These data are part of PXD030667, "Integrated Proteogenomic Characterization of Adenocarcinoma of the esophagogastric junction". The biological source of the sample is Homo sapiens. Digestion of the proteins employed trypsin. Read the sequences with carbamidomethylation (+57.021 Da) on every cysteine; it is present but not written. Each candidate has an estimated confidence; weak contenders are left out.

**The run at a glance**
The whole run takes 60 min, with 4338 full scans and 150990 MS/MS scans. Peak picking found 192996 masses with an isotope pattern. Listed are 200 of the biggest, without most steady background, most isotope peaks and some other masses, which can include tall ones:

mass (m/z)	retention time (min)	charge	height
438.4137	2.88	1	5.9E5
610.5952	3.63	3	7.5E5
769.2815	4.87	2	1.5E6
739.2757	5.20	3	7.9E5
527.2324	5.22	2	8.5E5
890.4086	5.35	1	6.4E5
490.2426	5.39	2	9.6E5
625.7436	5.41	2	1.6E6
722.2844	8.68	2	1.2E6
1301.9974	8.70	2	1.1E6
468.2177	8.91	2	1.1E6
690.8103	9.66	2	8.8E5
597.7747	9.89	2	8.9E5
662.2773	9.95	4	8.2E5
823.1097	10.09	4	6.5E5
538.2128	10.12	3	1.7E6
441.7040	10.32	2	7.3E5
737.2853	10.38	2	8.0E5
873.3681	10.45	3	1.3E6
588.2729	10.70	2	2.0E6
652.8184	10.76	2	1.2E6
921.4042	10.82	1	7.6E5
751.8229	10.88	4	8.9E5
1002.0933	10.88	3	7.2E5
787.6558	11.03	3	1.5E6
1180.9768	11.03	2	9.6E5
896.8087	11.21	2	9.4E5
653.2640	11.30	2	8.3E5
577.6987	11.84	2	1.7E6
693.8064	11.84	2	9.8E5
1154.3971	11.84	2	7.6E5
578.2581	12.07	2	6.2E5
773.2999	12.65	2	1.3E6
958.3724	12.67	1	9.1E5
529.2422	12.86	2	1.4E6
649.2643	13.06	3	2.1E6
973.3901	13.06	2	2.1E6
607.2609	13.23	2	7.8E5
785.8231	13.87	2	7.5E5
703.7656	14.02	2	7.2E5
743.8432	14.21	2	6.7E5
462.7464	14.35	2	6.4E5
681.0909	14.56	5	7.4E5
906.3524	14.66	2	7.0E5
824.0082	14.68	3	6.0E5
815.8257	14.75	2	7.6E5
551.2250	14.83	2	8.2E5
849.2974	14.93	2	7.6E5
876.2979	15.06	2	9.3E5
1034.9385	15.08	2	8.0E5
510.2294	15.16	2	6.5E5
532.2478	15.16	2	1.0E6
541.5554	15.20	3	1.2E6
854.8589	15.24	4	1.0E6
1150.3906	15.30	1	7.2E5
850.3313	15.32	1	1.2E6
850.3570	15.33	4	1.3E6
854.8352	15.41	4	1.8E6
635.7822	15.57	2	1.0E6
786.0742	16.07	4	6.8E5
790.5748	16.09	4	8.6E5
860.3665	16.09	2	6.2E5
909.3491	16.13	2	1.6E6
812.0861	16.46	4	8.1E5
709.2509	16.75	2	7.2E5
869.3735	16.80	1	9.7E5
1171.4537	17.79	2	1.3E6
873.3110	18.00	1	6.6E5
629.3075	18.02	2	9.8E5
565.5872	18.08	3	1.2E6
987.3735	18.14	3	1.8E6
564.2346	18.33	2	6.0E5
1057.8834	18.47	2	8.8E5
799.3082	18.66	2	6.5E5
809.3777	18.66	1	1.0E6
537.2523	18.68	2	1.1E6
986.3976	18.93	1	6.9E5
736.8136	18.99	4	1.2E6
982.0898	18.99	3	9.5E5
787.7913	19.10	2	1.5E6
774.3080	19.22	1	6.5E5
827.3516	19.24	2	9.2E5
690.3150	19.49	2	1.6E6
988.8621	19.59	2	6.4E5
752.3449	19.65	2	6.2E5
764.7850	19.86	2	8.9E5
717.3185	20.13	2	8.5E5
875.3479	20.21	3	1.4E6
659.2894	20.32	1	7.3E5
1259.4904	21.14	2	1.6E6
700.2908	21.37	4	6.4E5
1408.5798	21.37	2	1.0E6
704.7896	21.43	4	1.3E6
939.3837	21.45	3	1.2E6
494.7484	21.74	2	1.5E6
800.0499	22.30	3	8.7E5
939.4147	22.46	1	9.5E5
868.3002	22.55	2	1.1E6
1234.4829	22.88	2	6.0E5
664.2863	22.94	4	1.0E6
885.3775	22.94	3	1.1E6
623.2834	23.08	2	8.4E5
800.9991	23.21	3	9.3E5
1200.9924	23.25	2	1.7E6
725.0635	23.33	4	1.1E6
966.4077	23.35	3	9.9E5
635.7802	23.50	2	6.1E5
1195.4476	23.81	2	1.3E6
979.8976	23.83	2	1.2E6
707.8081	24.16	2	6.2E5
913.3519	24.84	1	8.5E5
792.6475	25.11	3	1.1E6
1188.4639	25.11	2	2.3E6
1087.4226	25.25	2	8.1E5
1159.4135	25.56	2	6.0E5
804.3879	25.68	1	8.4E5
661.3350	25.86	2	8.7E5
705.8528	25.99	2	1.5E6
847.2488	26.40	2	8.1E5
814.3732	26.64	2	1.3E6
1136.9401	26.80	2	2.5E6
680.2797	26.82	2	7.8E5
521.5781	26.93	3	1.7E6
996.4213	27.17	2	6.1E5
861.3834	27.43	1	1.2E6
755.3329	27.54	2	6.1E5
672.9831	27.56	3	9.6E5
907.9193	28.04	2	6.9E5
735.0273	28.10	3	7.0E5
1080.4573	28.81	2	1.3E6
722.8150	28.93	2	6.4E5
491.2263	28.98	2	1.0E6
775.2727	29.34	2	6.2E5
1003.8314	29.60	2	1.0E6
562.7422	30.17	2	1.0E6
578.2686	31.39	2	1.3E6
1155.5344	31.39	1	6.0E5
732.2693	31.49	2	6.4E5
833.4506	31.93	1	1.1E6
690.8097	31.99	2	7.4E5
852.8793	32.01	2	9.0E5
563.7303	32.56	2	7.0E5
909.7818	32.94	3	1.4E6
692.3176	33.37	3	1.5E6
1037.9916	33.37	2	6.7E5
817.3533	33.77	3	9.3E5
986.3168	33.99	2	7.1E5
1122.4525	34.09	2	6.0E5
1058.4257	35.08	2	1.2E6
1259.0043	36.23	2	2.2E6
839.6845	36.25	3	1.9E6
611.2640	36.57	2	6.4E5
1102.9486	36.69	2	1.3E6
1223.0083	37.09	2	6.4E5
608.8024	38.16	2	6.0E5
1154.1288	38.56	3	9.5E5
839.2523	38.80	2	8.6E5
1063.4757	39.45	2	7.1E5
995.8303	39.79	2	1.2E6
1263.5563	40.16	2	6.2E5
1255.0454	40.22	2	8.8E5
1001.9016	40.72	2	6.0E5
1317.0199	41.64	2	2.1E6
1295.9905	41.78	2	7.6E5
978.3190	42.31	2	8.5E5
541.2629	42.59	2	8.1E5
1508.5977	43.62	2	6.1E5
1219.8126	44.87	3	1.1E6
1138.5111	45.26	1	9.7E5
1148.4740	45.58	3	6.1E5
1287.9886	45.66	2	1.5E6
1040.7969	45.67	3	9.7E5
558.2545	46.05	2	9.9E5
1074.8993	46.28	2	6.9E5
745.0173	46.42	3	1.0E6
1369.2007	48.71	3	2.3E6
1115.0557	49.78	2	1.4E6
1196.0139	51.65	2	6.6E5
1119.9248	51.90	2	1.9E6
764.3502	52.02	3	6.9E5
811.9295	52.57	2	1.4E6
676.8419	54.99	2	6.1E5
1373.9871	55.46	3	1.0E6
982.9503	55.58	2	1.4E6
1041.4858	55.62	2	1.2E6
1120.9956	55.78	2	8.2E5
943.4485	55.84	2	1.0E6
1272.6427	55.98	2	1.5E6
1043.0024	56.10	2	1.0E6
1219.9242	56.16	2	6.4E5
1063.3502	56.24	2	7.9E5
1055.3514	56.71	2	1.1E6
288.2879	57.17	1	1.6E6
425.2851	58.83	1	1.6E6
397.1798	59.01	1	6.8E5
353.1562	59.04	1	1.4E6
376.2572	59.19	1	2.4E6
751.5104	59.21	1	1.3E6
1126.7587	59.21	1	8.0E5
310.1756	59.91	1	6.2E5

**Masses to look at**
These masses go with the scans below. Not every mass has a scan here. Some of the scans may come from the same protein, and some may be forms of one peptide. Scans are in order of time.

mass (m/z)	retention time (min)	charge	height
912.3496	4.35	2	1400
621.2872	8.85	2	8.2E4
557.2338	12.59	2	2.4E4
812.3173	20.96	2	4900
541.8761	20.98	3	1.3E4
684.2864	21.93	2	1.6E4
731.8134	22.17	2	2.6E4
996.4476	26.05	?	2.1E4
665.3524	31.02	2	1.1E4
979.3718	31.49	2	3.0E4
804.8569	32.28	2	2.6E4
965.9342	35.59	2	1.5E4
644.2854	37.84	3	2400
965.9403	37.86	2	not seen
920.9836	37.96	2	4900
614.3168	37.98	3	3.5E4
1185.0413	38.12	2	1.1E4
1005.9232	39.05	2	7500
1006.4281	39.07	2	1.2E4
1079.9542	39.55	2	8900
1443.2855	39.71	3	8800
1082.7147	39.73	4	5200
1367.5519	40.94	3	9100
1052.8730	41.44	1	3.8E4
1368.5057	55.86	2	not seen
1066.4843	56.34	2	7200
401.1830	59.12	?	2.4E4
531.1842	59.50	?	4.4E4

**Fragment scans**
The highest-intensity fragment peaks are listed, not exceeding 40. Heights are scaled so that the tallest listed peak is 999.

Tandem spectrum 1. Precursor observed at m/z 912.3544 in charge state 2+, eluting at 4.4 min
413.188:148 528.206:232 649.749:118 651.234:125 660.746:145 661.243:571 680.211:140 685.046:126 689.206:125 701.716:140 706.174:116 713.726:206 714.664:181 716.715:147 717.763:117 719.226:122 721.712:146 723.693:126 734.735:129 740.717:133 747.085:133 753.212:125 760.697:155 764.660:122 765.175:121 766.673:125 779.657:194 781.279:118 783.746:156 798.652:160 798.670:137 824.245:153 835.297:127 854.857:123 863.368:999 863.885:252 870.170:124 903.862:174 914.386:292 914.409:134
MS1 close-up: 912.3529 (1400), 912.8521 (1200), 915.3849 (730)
Ion assignments: none
Matches: not identified

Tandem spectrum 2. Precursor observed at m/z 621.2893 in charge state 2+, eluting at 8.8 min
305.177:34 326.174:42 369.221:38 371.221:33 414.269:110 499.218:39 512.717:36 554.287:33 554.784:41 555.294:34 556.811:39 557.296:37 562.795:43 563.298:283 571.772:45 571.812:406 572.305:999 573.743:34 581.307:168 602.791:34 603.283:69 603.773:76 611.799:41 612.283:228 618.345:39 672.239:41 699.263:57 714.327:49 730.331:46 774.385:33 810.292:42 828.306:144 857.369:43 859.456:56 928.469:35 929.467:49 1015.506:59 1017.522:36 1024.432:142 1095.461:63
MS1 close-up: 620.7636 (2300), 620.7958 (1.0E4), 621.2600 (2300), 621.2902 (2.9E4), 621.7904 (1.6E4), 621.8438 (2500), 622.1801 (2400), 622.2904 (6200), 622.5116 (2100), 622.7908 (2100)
Ion assignments: 414.269 (y4), 859.456 (y9), 699.263 (b7), 828.306 (b8 +E), 1024.432 (b10 +PV), 512.717 (b10²⁺), 1095.461 (b11 +A), 928.469 (y10-H3PO4), 1015.506 (y11-H3PO4), 730.331 (b8-H3PO4), 810.292 (b8-H2O), 572.305 (parent-H3PO4²⁺), 612.283 (parent-H2O²⁺)
Matches:
1. KSS(+79.97)GTGTEPVAK - low, 50%
2. KS(+79.97)SGTGTEPVAK - low, 40%
3. KSSGT(+79.97)GTEPVAK - very low, 5%

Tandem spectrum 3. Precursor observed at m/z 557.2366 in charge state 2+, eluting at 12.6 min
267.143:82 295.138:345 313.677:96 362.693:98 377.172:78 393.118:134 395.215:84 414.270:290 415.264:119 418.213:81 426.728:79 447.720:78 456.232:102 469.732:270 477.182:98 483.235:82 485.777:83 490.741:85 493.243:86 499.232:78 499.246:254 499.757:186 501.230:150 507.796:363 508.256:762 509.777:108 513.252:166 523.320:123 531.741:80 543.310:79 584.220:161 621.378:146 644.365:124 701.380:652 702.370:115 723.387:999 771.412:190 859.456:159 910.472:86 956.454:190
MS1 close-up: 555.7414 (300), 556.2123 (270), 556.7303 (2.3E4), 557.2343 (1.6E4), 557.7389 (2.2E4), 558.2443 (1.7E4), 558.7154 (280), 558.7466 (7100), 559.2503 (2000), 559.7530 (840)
Ion assignments: 414.270 (y4), 543.310 (y5 +E), 644.365 (y6 +T), 701.380 (y7 +G), 859.456 (y9 +GT), 313.677 (y6-H2O²⁺), 508.256 (parent-H3PO4²⁺)
Matches:
1. S(+79.97)SGTGTEPVAK - low, 55%
2. SS(+79.97)GTGTEPVAK - low, 40%

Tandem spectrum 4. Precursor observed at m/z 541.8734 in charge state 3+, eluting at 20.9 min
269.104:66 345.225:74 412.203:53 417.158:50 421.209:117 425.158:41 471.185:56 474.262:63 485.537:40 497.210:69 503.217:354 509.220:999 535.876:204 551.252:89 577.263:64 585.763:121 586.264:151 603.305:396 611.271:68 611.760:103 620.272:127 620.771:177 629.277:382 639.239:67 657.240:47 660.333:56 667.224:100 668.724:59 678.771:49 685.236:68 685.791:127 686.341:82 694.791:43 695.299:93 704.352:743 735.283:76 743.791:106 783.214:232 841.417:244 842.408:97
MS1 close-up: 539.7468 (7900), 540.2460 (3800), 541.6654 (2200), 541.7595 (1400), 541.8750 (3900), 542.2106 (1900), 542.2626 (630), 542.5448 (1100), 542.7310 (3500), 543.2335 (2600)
Ion assignments: 345.225 (y3 +GLR), 474.262 (y4 +E), 603.305 (y5 +E), 704.352 (y6 +T), 841.417 (y7 +H), 421.209 (y7²⁺), 551.252 (y9²⁺ +ME), 743.791 (y12²⁺ +MSS(+79.97)), 269.104 (b2 +HM), 783.214 (b6), 668.724 (b11²⁺), 686.341 (y6-H2O), 412.203 (y7-H2O²⁺), 585.763 (y10-H3PO4²⁺), 629.277 (y11-H3PO4²⁺), 694.791 (y12-H3PO4²⁺), 735.283 (y12-NH3²⁺), 425.158 (b4-H3PO4), 685.236 (b6-H3PO4), 509.220 (parent-H3PO4³⁺), 535.876 (parent-H2O³⁺), 417.158 (internal TEEG), 586.264 (y10-H3PO4²⁺ 13C)
Matches:
1. HMSS(+79.97)MEHTEEGLR - high, 85%
2. HMS(+79.97)SMEHTEEGLR - very low, 10%

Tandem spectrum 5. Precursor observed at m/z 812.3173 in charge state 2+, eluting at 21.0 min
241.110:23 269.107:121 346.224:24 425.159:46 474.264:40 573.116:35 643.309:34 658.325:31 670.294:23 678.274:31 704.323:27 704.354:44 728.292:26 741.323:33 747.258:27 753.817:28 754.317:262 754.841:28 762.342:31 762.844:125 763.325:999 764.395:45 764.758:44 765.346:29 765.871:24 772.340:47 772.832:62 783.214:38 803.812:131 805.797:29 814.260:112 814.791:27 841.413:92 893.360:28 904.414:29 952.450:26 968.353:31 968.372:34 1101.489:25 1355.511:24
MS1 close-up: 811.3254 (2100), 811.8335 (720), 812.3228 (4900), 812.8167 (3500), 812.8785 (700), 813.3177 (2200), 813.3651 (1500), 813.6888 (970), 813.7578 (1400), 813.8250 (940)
The same neutral mass as scan 4, in a different charge state and at about the same time. Recurring here: that scan's b2, b6, y4, y6 and y7.
Ion assignments: 474.264 (y4), 704.354 (y6 +TE), 841.413 (y7 +H), 1101.489 (y9 +ME), 1355.511 (y11 +SS(+79.97)), 678.274 (y11²⁺), 269.107 (b2 +HM), 783.214 (b6), 952.450 (y8-H2O), 425.159 (b4-H3PO4), 241.110 (a2), 763.325 (parent-H3PO4²⁺), 803.812 (parent-NH3²⁺)
Matches:
1. HMSS(+79.97)MEHTEEGLR - moderate, 65%
2. HMS(+79.97)SMEHTEEGLR - very low, 25%

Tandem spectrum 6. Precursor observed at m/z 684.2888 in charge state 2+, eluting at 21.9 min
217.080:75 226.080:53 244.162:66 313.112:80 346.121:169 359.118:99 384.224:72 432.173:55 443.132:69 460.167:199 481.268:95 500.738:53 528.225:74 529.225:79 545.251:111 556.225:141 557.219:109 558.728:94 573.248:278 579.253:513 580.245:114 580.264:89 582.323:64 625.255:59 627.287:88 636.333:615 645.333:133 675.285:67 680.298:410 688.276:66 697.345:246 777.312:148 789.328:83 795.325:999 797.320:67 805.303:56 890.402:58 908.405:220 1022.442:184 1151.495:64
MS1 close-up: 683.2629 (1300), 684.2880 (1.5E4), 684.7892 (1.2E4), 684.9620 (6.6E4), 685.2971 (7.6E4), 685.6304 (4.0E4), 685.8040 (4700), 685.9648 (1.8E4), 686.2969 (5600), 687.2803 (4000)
Ion assignments: 244.162 (y2 +PK), 579.253 (y5 +PGT(+79.97)), 680.298 (y6 +T), 795.325 (y7 +D), 908.405 (y8 +I), 1022.442 (y9 +N), 1151.495 (y10 +E), 217.080 (b2 +TD), 346.121 (b3 +E), 460.167 (b4 +N), 573.248 (b5 +I), 688.276 (b6 +D), 789.328 (b7 +T), 384.224 (y4-H3PO4), 481.268 (y5-H3PO4), 582.323 (y6-H3PO4), 697.345 (y7-H3PO4), 777.312 (y7-H2O), 890.402 (y8-H2O), 625.255 (y11-NH3²⁺), 443.132 (b4-NH3), 556.225 (b5-NH3), 432.173 (a4), 545.251 (a5), 675.285 (parent-H2O²⁺), 359.118 (internal DEN)
Matches:
1. TDENIDTPGT(+79.97)PK - very high, 99%

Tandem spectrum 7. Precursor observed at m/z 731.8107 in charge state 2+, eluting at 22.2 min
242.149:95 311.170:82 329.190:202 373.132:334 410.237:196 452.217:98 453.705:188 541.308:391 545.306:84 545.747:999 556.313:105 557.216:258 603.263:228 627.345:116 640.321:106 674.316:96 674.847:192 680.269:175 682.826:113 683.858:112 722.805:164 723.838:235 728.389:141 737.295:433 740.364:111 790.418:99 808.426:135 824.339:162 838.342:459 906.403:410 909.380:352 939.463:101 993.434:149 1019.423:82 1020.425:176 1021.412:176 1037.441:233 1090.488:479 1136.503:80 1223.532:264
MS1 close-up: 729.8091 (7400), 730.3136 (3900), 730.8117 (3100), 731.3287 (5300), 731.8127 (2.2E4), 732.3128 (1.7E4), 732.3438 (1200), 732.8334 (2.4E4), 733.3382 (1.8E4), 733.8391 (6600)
Ion assignments: 541.308 (y5), 906.403 (y8 +PTS(+79.97)), 453.705 (y8²⁺), 993.434 (y9 +S), 1090.488 (y10 +P), 545.747 (y10²⁺), 603.263 (y11²⁺ +D), 373.132 (b4), 557.216 (b6 +PS), 329.190 (y3-H2O), 808.426 (y8-H3PO4), 824.339 (b9-H3PO4), 682.826 (parent-H3PO4²⁺), 722.805 (parent-H2O²⁺)
Matches:
1. ADADPSPTS(+79.97)PPTAR - moderate, 80%
2. ADADPSPT(+79.97)SPPTAR - very low, 10%

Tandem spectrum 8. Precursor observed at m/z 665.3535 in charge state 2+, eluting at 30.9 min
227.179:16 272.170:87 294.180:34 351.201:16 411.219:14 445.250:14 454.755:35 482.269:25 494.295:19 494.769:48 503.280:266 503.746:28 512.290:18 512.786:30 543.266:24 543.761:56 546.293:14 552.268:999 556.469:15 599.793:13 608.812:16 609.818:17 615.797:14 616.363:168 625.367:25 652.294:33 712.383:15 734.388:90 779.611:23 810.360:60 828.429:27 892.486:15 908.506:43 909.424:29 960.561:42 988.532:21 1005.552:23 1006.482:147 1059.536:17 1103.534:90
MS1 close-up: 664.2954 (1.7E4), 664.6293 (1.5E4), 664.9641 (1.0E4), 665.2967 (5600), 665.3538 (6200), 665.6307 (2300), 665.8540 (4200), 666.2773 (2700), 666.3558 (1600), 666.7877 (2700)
Ion assignments: 272.170 (y2 +PR), 652.294 (y5 +GRS(+79.97)), 810.360 (y7 +GT), 909.424 (y8 +V), 1006.482 (y9 +P), 503.746 (y9²⁺), 1103.534 (y10 +P), 552.268 (y10²⁺), 608.812 (y11²⁺ +L), 227.179 (b2 +LL), 712.383 (y7-H3PO4), 908.506 (y9-H3PO4), 454.755 (y9-H3PO4²⁺), 1005.552 (y10-H3PO4), 503.280 (y10-H3PO4²⁺), 543.266 (y10-H2O²⁺), 543.761 (y10-NH3²⁺), 960.561 (b10-H3PO4), 616.363 (parent-H3PO4²⁺), 294.180 (internal PPV), 351.201 (internal PPVG)
Matches:
1. LLPPVGTGRS(+79.97)PR - very high, 98%

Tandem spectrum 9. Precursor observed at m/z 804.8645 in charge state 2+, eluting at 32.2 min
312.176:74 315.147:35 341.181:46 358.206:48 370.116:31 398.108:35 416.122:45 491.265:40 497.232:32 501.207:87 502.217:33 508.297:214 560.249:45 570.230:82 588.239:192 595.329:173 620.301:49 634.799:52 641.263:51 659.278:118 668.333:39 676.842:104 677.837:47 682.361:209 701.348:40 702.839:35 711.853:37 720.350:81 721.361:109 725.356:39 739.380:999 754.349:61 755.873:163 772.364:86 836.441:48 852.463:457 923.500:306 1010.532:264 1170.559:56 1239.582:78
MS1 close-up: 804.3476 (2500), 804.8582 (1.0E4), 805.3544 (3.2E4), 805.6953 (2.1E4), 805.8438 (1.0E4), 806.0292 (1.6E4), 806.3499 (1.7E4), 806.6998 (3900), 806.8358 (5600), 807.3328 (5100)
Ion assignments: 312.176 (y2 +HR), 508.297 (y4 +PV), 595.329 (y5 +S), 682.361 (y6 +S), 739.380 (y7 +G), 852.463 (y8 +L), 923.500 (y9 +A), 1010.532 (y10 +S), 1170.559 (y11 +C), 491.265 (y4-NH3), 1239.582 (y12-H3PO4), 620.301 (y12-H3PO4²⁺), 676.842 (y13-H3PO4²⁺), 720.350 (y14-H3PO4²⁺), 341.181 (b4-H3PO4), 501.207 (b5-H3PO4), 588.239 (b6-H3PO4), 659.278 (b7-H3PO4), 772.364 (b8-H3PO4), 755.873 (parent-H3PO4²⁺)
Matches:
1. ASLS(+79.97)CSALGSSPVHR - very high, 98%

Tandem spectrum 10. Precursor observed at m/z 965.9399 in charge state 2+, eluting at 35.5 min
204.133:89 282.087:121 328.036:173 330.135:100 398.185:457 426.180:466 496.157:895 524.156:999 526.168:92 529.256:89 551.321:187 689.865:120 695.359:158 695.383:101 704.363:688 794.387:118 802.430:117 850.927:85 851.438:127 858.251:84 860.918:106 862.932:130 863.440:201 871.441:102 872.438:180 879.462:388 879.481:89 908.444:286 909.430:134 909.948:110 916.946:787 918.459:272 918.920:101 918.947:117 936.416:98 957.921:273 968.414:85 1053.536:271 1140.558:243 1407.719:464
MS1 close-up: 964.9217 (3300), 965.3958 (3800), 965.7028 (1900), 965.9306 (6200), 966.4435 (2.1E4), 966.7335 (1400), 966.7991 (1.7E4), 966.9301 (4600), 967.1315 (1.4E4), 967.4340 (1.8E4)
Ion assignments: 204.133 (y2 +GK), 551.321 (y5 +PLH), 695.383 (y7 +GS), 879.462 (y9 +PS), 1053.536 (y11 +SS), 1140.558 (y12 +S), 1407.719 (y15 +PGL), 704.363 (y15²⁺), 802.430 (y17²⁺ +PV), 328.036 (b2 +CS(+79.97)), 524.156 (b4 +PV), 695.359 (y15-H2O²⁺), 426.180 (b4-H3PO4), 496.157 (a4), 916.946 (parent-H3PO4²⁺), 529.256 (internal PGLSSS)
Matches:
1. CS(+79.97)PVPGLSSSPSGSPLHGK - high, 90%

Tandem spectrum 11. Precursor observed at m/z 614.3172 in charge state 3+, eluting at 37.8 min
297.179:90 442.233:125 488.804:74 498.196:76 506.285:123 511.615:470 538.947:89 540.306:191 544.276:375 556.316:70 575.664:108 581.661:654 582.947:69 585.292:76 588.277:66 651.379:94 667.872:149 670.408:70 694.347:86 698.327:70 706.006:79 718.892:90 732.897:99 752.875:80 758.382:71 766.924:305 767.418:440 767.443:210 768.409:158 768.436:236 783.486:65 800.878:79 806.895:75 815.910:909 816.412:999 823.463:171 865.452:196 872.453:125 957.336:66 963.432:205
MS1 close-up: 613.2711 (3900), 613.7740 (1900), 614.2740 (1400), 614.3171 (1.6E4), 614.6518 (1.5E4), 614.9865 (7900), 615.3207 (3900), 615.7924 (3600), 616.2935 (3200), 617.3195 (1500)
Ion assignments: 498.196 (y4), 963.432 (y8), 815.910 (y14²⁺), 544.276 (y14³⁺), 872.453 (y15²⁺ +L), 651.379 (b6), 556.316 (y5-H3PO4), 768.409 (y7-H3PO4), 865.452 (y8-H3PO4), 667.872 (y12-H3PO4²⁺), 758.382 (y13-H2O²⁺), 766.924 (y14-H3PO4²⁺), 806.895 (y14-H2O²⁺), 823.463 (y15-H3PO4²⁺), 581.661 (parent-H3PO4³⁺), 540.306 (internal PTLEV), 816.412 (y14²⁺ 13C)
Matches:
1. PLPTLEVKPPDRPSS(+79.97)K - low, 60%
2. PLPTLEVKPPDRPS(+79.97)SK - low, 40%

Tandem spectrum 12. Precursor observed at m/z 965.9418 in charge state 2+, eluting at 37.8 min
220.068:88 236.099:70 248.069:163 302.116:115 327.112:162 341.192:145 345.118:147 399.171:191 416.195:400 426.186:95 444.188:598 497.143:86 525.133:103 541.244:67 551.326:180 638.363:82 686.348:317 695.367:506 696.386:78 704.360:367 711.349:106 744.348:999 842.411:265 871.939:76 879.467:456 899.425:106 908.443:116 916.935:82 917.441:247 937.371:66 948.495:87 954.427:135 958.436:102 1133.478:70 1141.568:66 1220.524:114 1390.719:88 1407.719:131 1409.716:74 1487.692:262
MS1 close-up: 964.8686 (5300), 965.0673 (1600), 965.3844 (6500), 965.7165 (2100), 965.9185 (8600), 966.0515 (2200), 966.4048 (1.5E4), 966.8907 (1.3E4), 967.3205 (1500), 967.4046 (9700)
Ion assignments: 341.192 (y3 +HGK), 551.326 (y5 +PL), 638.363 (y6 +S), 879.467 (y9 +PSG), 1133.478 (y11 +SS(+79.97)), 1220.524 (y12 +S), 1487.692 (y15 +PGL), 744.348 (y15²⁺), 842.411 (y17²⁺ +PV), 248.069 (b2 +CS), 345.118 (b3 +P), 444.188 (b4 +V), 541.244 (b5 +P), 711.349 (b7 +GL), 948.495 (y10-H3PO4), 695.367 (y15-H3PO4²⁺), 327.112 (b3-H2O), 426.186 (b4-H2O), 954.427 (b10-H3PO4), 416.195 (a4), 916.935 (parent-H3PO4²⁺)
Matches:
1. CSPVPGLSSS(+79.97)PSGSPLHGK - high, 95%

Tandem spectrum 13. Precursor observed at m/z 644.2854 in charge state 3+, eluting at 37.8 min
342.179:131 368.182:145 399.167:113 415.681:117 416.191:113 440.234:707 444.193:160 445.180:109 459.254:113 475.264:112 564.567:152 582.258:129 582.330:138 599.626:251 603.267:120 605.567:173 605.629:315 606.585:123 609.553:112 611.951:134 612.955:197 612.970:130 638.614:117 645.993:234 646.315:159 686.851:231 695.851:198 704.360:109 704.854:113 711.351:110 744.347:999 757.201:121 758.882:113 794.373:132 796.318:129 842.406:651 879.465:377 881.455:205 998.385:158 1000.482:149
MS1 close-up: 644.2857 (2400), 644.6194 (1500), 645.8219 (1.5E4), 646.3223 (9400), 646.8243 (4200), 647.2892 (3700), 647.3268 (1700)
Ion assignments: 879.465 (y9), 440.234 (y9²⁺), 744.347 (y15²⁺), 842.406 (y17²⁺ +PV), 444.193 (b4), 711.351 (b7 +PGL), 638.614 (parent-NH3³⁺)
Matches:
1. CSPVPGLSSS(+79.97)PSGSPLHGK - very low, 35%
2. CSPVPGLS(+79.97)SSPSGSPLHGK - very low, 15%
3. CSPVPGLSS(+79.97)SPSGSPLHGK - very low, 10%

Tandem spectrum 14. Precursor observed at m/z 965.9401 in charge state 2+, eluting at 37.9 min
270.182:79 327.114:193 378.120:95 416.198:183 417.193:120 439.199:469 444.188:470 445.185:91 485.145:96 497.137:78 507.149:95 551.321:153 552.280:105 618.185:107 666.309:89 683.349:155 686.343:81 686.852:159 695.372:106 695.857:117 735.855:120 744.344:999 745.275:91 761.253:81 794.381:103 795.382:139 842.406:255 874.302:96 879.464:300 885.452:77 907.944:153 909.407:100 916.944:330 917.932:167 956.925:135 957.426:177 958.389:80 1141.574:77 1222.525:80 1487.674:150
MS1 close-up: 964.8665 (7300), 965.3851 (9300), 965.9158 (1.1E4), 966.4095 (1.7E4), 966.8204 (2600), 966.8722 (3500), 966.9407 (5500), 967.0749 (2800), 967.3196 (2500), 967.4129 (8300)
Same precursor as scan 10, but 2 min later. A modification may sit on another residue here, which would move the fragments between the two sites. Shared peaks include that scan's y5, y7 and y9.
Ion assignments: 551.321 (y5), 695.372 (y7 +GS), 879.464 (y9 +PS), 1487.674 (y15), 744.344 (y15²⁺), 842.406 (y17²⁺ +PV), 444.188 (b4), 327.114 (b3-H2O), 916.944 (parent-H3PO4²⁺), 956.925 (parent-H2O²⁺), 957.426 (parent-NH3²⁺)
Matches:
1. CSPVPGLSSS(+79.97)PSGSPLHGK - low, 55%
2. CSPVPGLSS(+79.97)SPSGSPLHGK - very low, 20%
3. CSPVPGLS(+79.97)SSPSGSPLHGK - very low, 15%

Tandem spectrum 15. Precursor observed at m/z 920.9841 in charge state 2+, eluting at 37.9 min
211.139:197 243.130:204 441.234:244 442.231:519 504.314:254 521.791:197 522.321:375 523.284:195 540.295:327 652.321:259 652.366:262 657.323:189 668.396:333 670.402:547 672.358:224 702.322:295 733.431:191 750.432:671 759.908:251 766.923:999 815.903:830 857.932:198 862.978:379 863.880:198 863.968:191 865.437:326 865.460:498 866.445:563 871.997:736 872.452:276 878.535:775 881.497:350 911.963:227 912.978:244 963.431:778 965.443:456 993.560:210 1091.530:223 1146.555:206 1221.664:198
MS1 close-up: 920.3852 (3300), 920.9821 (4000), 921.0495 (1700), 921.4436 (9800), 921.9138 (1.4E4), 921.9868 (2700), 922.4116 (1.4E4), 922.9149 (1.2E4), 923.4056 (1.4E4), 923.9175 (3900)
Ion assignments: 963.431 (y8), 1091.530 (y9 +K), 815.903 (y14²⁺), 872.452 (y15²⁺ +L), 522.321 (b5), 750.432 (b7 +EV), 878.535 (b8 +K), 865.460 (y8-H3PO4), 993.560 (y9-H3PO4), 1221.664 (y11-H3PO4), 766.923 (y14-H3PO4²⁺), 504.314 (b5-H2O), 871.997 (parent-H3PO4²⁺), 911.963 (parent-H2O²⁺), 441.234 (internal PTLE), 668.396 (internal PTLEVK)
Matches:
1. PLPTLEVKPPDRPSS(+79.97)K - moderate, 70%
2. PLPTLEVKPPDRPS(+79.97)SK - very low, 15%

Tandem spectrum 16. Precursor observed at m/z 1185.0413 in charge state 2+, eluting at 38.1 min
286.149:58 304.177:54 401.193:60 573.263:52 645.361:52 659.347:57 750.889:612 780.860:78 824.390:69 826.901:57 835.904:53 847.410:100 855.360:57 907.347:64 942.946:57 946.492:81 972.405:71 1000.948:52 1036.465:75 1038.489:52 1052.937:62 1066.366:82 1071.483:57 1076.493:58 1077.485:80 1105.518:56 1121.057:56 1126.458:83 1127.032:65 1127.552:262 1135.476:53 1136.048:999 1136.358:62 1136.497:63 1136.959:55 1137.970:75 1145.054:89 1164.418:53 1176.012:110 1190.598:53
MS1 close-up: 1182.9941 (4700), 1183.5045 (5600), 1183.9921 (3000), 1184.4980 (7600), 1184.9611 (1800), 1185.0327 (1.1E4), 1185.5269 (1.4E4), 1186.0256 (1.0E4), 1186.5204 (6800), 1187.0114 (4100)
Ion assignments: 847.410 (y8), 946.492 (y9 +V), 750.889 (y14²⁺), 573.263 (b6), 286.149 (y2-NH3), 1136.048 (parent-H3PO4²⁺)
Matches:
1. LADAMAES(+79.97)PSRDVVGSGTELQR - low, 60%

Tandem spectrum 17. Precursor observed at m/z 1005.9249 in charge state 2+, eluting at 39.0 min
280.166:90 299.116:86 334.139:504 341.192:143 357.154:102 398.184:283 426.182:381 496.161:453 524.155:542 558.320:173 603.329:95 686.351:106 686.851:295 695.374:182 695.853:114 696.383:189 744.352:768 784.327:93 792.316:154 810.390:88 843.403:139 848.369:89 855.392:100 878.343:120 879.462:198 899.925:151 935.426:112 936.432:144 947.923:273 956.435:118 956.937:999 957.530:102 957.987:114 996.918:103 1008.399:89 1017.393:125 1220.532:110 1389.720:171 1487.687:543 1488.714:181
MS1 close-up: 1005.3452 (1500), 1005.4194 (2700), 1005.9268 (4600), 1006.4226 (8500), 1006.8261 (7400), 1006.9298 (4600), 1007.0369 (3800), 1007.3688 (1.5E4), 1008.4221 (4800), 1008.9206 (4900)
Relative to scan 12, this peptide measures about 79.97 Da heavier. The peaks in common include scan 12's y3, y9, y12, y15 and y15²⁺. Moved by the same mass: that scan's b4 to 524.155.
Ion assignments: 341.192 (y3 +HGK), 695.374 (y7), 879.462 (y9 +PS), 1220.532 (y12 +SSS(+79.97)), 1487.687 (y15 +PGL), 744.352 (y15²⁺), 524.155 (b4), 878.343 (b8), 1389.720 (y15-H3PO4), 426.182 (b4-H3PO4), 496.161 (a4), 956.937 (parent-H3PO4²⁺), 996.918 (parent-H2O²⁺)
Matches:
1. CS(+79.97)PVPGLSSS(+79.97)PSGSPLHGK - moderate, 70%
2. CS(+79.97)PVPGLSS(+79.97)SPSGSPLHGK - very low, 10%

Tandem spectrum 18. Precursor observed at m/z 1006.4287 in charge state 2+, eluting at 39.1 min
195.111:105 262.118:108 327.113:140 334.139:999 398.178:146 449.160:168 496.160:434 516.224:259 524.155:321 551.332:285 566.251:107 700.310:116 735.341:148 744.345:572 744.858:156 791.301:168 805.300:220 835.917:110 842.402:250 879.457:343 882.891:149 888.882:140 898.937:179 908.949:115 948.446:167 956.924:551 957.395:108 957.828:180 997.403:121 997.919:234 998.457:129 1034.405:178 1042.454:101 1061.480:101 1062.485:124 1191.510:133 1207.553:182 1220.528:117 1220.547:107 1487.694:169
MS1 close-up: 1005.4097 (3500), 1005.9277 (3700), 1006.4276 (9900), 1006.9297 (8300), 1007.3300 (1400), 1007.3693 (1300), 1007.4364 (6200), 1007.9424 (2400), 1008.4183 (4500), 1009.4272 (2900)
Ion assignments: 551.332 (y5), 879.457 (y9), 1220.528 (y12 +SSS(+79.97)), 1487.694 (y15 +PGL), 744.345 (y15²⁺), 842.402 (y17²⁺ +PV), 524.155 (b4), 791.301 (b7 +PGL), 735.341 (y15-H2O²⁺), 327.113 (b3-H3PO4), 1034.405 (b10-H3PO4), 496.160 (a4), 956.924 (parent-H3PO4²⁺), 997.403 (parent-NH3²⁺)
Matches:
1. CS(+79.97)PVPGLSSS(+79.97)PSGSPLHGK isolated at M+1 - low, 40%
2. CS(+79.97)PVPGLSS(+79.97)SPSGSPLHGK isolated at M+1 - very low, 10%
3. CS(+79.97)PVPGLS(+79.97)SSPSGSPLHGK isolated at M+1 - very low, 5%

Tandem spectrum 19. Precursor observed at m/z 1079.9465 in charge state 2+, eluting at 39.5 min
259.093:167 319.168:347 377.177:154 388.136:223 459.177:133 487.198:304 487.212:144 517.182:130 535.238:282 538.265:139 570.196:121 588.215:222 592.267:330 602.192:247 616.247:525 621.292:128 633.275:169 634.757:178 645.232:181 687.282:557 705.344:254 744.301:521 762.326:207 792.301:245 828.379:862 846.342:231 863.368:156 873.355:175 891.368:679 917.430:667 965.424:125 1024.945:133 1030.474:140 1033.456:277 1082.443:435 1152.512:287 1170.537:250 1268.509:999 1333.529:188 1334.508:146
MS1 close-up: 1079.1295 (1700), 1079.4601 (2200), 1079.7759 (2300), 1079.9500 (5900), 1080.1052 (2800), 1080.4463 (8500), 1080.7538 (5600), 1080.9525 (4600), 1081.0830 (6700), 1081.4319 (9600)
Ion assignments: 319.168 (y3 +GSR), 535.238 (y5 +SE), 592.267 (y6 +G), 705.344 (y7 +L), 917.430 (y9 +PD), 1268.509 (y12 +PSS(+79.97)), 634.757 (y12²⁺), 487.198 (b4), 616.247 (b5 +E), 687.282 (b6 +A), 744.301 (b7 +G), 891.368 (b8 +F), 1170.537 (y12-H3PO4), 873.355 (b8-H2O), 863.368 (a8), 259.093 (internal EE), 388.136 (internal EEE)
Matches:
1. VEEEEAGFPSS(+79.97)PDLGSEGSR - high, 85%
2. VEEEEAGFPS(+79.97)SPDLGSEGSR - very low, 10%

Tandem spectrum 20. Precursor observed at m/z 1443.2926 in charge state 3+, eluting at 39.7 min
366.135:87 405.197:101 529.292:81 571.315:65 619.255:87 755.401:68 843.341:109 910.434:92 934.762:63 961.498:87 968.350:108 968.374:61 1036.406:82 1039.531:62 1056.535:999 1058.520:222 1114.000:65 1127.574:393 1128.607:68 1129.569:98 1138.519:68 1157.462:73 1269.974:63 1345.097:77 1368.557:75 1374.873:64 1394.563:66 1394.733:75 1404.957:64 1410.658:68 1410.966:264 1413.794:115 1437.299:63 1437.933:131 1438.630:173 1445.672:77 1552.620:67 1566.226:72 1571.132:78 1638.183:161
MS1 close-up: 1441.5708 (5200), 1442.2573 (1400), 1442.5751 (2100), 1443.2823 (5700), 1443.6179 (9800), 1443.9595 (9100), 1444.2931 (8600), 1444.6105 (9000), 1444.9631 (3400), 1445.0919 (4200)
Ion assignments: 405.197 (y3 +EEK), 1056.535 (y9), 1127.574 (y10 +A), 1394.733 (y13 +PAV), 968.350 (b8)
Matches:
1. VKLDDDS(+79.97)DDDEESKEGQESSSSAANTNPAVAPPCVVVEEK - very low, 15%
2. VKLDDDSDDDEESKEGQESSSS(+79.97)AANTNPAVAPPCVVVEEK - very low, 10%
3. VKLDDDSDDDEESKEGQES(+79.97)SSSAANTNPAVAPPCVVVEEK - very low, 10%
4. VKLDDDSDDDEESKEGQESS(+79.97)SSAANTNPAVAPPCVVVEEK - very low, 5%

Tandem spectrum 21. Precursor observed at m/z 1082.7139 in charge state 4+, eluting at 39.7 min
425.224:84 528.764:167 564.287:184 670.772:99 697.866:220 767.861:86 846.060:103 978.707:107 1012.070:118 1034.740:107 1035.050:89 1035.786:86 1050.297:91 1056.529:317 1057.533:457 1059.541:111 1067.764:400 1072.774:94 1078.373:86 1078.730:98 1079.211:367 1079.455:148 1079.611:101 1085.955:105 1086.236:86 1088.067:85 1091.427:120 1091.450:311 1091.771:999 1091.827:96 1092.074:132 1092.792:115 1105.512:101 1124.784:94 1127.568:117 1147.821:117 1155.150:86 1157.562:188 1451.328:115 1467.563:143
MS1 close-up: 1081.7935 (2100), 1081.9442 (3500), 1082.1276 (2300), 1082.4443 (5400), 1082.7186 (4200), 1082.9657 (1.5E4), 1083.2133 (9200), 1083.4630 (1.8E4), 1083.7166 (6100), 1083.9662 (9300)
Ion assignments: 1056.529 (y9), 528.764 (y9²⁺), 1127.568 (y10 +A), 564.287 (y10²⁺), 697.866 (y13²⁺ +PAV), 1467.563 (b27²⁺), 978.707 (b27³⁺), 1034.740 (b29³⁺ +PA), 1067.764 (b30³⁺ +V), 1091.450 (b31³⁺ +A)
Matches:
1. VKLDDDS(+79.97)DDDEESKEGQESSSSAANTNPAVAPPCVVVEEK - very low, 10%
2. VKLDDDSDDDEESKEGQES(+79.97)SSSAANTNPAVAPPCVVVEEK - very low, 10%
3. VKLDDDSDDDEESKEGQESSSS(+79.97)AANTNPAVAPPCVVVEEK - very low, 10%
4. VKLDDDSDDDEESKEGQESS(+79.97)SSAANTNPAVAPPCVVVEEK - very low, 10%

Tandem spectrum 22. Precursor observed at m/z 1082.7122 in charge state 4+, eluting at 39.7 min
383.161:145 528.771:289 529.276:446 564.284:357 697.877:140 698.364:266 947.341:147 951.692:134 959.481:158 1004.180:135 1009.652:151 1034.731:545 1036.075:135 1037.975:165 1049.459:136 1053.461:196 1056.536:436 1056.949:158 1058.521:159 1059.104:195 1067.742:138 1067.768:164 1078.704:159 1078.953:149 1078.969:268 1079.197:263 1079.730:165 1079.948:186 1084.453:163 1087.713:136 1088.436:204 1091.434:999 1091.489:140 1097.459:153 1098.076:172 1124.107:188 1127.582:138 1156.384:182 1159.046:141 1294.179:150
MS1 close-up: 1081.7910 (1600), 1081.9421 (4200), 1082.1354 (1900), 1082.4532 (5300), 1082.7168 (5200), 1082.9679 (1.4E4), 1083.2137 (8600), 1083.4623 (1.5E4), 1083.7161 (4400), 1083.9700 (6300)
Ion assignments: 959.481 (y8), 1056.536 (y9 +P), 528.771 (y9²⁺), 1127.582 (y10 +A), 564.284 (y10²⁺), 697.877 (y13²⁺ +PAV), 1034.731 (b29³⁺), 1067.768 (b30³⁺ +V), 1091.434 (b31³⁺ +A)
Matches:
1. VKLDDDS(+79.97)DDDEESKEGQESSSSAANTNPAVAPPCVVVEEK - very low, 10%
2. VKLDDDSDDDEESKEGQES(+79.97)SSSAANTNPAVAPPCVVVEEK - very low, 10%
3. VKLDDDSDDDEESKEGQESSSS(+79.97)AANTNPAVAPPCVVVEEK - very low, 10%
4. VKLDDDSDDDEESKEGQESS(+79.97)SSAANTNPAVAPPCVVVEEK - very low, 10%

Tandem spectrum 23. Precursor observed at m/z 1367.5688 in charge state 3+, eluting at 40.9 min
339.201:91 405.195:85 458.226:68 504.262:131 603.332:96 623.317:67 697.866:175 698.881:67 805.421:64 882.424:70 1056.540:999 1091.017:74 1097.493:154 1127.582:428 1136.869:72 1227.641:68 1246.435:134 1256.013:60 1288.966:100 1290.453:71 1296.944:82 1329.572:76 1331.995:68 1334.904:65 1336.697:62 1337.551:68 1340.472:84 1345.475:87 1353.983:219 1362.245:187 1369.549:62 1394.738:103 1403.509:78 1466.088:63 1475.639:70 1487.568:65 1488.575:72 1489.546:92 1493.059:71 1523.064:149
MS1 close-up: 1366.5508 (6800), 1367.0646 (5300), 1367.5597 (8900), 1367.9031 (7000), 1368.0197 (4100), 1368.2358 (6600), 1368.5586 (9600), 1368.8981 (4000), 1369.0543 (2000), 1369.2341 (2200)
Ion assignments: 405.195 (y3 +EEK), 504.262 (y4 +V), 603.332 (y5 +V), 1056.540 (y9), 1127.582 (y10 +A), 1394.738 (y13 +PAV), 697.866 (y13²⁺), 805.421 (y15²⁺ +TN), 1246.435 (b23²⁺), 1296.944 (b24²⁺ +T), 1353.983 (b25²⁺ +N), 1487.568 (b28²⁺ +PAV), 1523.064 (b29²⁺ +A), 1345.475 (b25-NH3²⁺), 1334.904 (parent-H3PO4³⁺), 339.201 (internal PAVA)
Matches:
1. LDDDSDDDEESKEGQES(+79.97)SSSAANTNPAVAPPCVVVEEK - very low, 10%
2. LDDDSDDDEESKEGQESSSS(+79.97)AANTNPAVAPPCVVVEEK - very low, 10%
3. LDDDSDDDEESKEGQESS(+79.97)SSAANTNPAVAPPCVVVEEK - very low, 10%
4. LDDDSDDDEESKEGQESSS(+79.97)SAANTNPAVAPPCVVVEEK - very low, 10%

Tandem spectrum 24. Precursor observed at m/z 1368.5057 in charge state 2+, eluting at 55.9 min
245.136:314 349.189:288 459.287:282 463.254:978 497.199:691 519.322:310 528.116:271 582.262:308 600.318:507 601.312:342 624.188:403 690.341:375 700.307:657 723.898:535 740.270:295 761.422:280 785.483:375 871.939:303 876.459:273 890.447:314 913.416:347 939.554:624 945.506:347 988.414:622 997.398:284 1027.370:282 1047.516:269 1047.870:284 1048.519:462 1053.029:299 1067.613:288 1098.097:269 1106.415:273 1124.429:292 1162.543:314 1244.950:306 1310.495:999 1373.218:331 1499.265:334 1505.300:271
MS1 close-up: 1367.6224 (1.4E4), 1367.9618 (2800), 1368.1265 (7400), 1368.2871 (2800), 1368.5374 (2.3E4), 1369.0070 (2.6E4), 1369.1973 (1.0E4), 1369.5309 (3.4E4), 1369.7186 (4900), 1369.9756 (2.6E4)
Ion assignments: 463.254 (y4), 600.318 (y5 +H), 876.459 (y7 +YL), 1047.516 (y9 +GN), 1162.543 (y10 +D)
Matches:
1. S(+79.97)GVSSDNEDDDDEEDGNYLHPSLF - very low, 20%
2. SGVS(+79.97)SDNEDDDDEEDGNYLHPSLF - very low, 20%
3. SGVSS(+79.97)DNEDDDDEEDGNYLHPSLF - very low, 20%

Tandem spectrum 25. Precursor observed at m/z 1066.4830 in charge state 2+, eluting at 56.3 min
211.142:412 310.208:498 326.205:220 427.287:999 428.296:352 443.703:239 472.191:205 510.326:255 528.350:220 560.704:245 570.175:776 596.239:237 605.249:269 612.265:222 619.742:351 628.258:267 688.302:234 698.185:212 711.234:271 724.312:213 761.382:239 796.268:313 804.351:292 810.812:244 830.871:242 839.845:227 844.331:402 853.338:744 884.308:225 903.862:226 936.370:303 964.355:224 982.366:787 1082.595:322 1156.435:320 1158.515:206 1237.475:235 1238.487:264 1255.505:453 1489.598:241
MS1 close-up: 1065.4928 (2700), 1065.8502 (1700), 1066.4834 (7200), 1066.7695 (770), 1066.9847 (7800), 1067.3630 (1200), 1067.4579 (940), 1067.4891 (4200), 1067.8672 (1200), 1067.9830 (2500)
Ion assignments: 427.287 (y4), 570.175 (b4), 796.268 (b6 +PE), 982.366 (b8 +SV), 1156.435 (b10 +SS), 1255.505 (b11 +V), 628.258 (b11²⁺), 1489.598 (b13 +FS), 853.338 (b15²⁺ +DT), 510.326 (y5-H2O), 472.191 (b4-H3PO4), 964.355 (b8-H2O), 1237.475 (b11-H2O), 1238.487 (b11-NH3), 619.742 (b11-NH3²⁺), 804.351 (b15-H3PO4²⁺), 844.331 (b15-H2O²⁺), 211.142 (internal PI)
Matches:
1. RMS(+79.97)DPESVSSVFSDTPIVV - high, 90%

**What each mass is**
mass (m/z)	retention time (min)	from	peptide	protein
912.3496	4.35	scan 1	unknown	-
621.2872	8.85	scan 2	KSS(+79.97)GTGTEPVAK (site uncertain)	AFTPH
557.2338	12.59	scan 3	S(+79.97)SGTGTEPVAK (site uncertain)	AFTPH
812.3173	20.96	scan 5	HMSS(+79.97)MEHTEEGLR (site uncertain)	BCAS3
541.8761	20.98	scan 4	HMSS(+79.97)MEHTEEGLR (site uncertain)	BCAS3
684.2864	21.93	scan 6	TDENIDTPGT(+79.97)PK	AFTPH
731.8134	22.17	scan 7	ADADPSPTS(+79.97)PPTAR (site uncertain)	UCKL1
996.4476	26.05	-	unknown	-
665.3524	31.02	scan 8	LLPPVGTGRS(+79.97)PR	UCKL1
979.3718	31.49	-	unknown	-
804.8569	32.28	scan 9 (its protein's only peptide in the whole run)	ASLS(+79.97)CSALGSSPVHR	GPRIN2 (rests on one peptide)
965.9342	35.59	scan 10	CS(+79.97)PVPGLSSSPSGSPLHGK	BCAS3
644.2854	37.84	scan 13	CSPVPGLSSS(+79.97)PSGSPLHGK (only a guess)	BCAS3, if the peptide is right
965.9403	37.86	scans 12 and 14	CSPVPGLSSS(+79.97)PSGSPLHGK	BCAS3
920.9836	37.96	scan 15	PLPTLEVKPPDRPSS(+79.97)K (uncertain)	SFSWAP, if the peptide is right
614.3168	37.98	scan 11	PLPTLEVKPPDRPSS(+79.97)K (site uncertain)	SFSWAP
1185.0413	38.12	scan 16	LADAMAES(+79.97)PSRDVVGSGTELQR (uncertain)	BCAS3, if the peptide is right
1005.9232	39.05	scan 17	CS(+79.97)PVPGLSSS(+79.97)PSGSPLHGK (site uncertain)	BCAS3
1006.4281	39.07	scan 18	CS(+79.97)PVPGLSSS(+79.97)PSGSPLHGK isolated at M+1 (only a guess)	BCAS3, if the peptide is right
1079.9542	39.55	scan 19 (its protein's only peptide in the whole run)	VEEEEAGFPSS(+79.97)PDLGSEGSR (site uncertain)	ZKSCAN3 (rests on one peptide)
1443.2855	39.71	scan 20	VKLDDDS(+79.97)DDDEESKEGQESSSSAANTNPAVAPPCVVVEEK (only a guess)	SFSWAP, if the peptide is right
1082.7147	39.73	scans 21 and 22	VKLDDDS(+79.97)DDDEESKEGQESSSSAANTNPAVAPPCVVVEEK (only a guess)	SFSWAP, if the peptide is right
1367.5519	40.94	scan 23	LDDDSDDDEESKEGQES(+79.97)SSSAANTNPAVAPPCVVVEEK (only a guess)	SFSWAP, if the peptide is right
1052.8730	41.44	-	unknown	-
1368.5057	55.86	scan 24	S(+79.97)GVSSDNEDDDDEEDGNYLHPSLF (only a guess)	SFSWAP, if the peptide is right
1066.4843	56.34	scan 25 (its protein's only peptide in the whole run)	RMS(+79.97)DPESVSSVFSDTPIVV	AMIGO1 (rests on one peptide)
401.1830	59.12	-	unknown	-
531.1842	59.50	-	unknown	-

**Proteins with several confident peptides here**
- Scans 2, 3 and 6: 3 peptides of Aftiphilin (AFTPH, Q6ULP2). These scans cover residues 516-527 and 608-619 of its 936 residues.
- Scans 4, 5, 10, 12, 14 and 17: 2 peptides of BCAS3 microtubule associated cell migration factor (BCAS3, Q9H6U6). These scans cover residues 479-497 and 847-859 of its 928 residues. Scans 13, 16 and 18 may belong here too.
- Scans 7 and 8: 2 peptides of Uridine-cytidine kinase-like 1 (UCKL1, Q9NWZ5). These scans cover residues 8-21 and 47-58 of its 548 residues.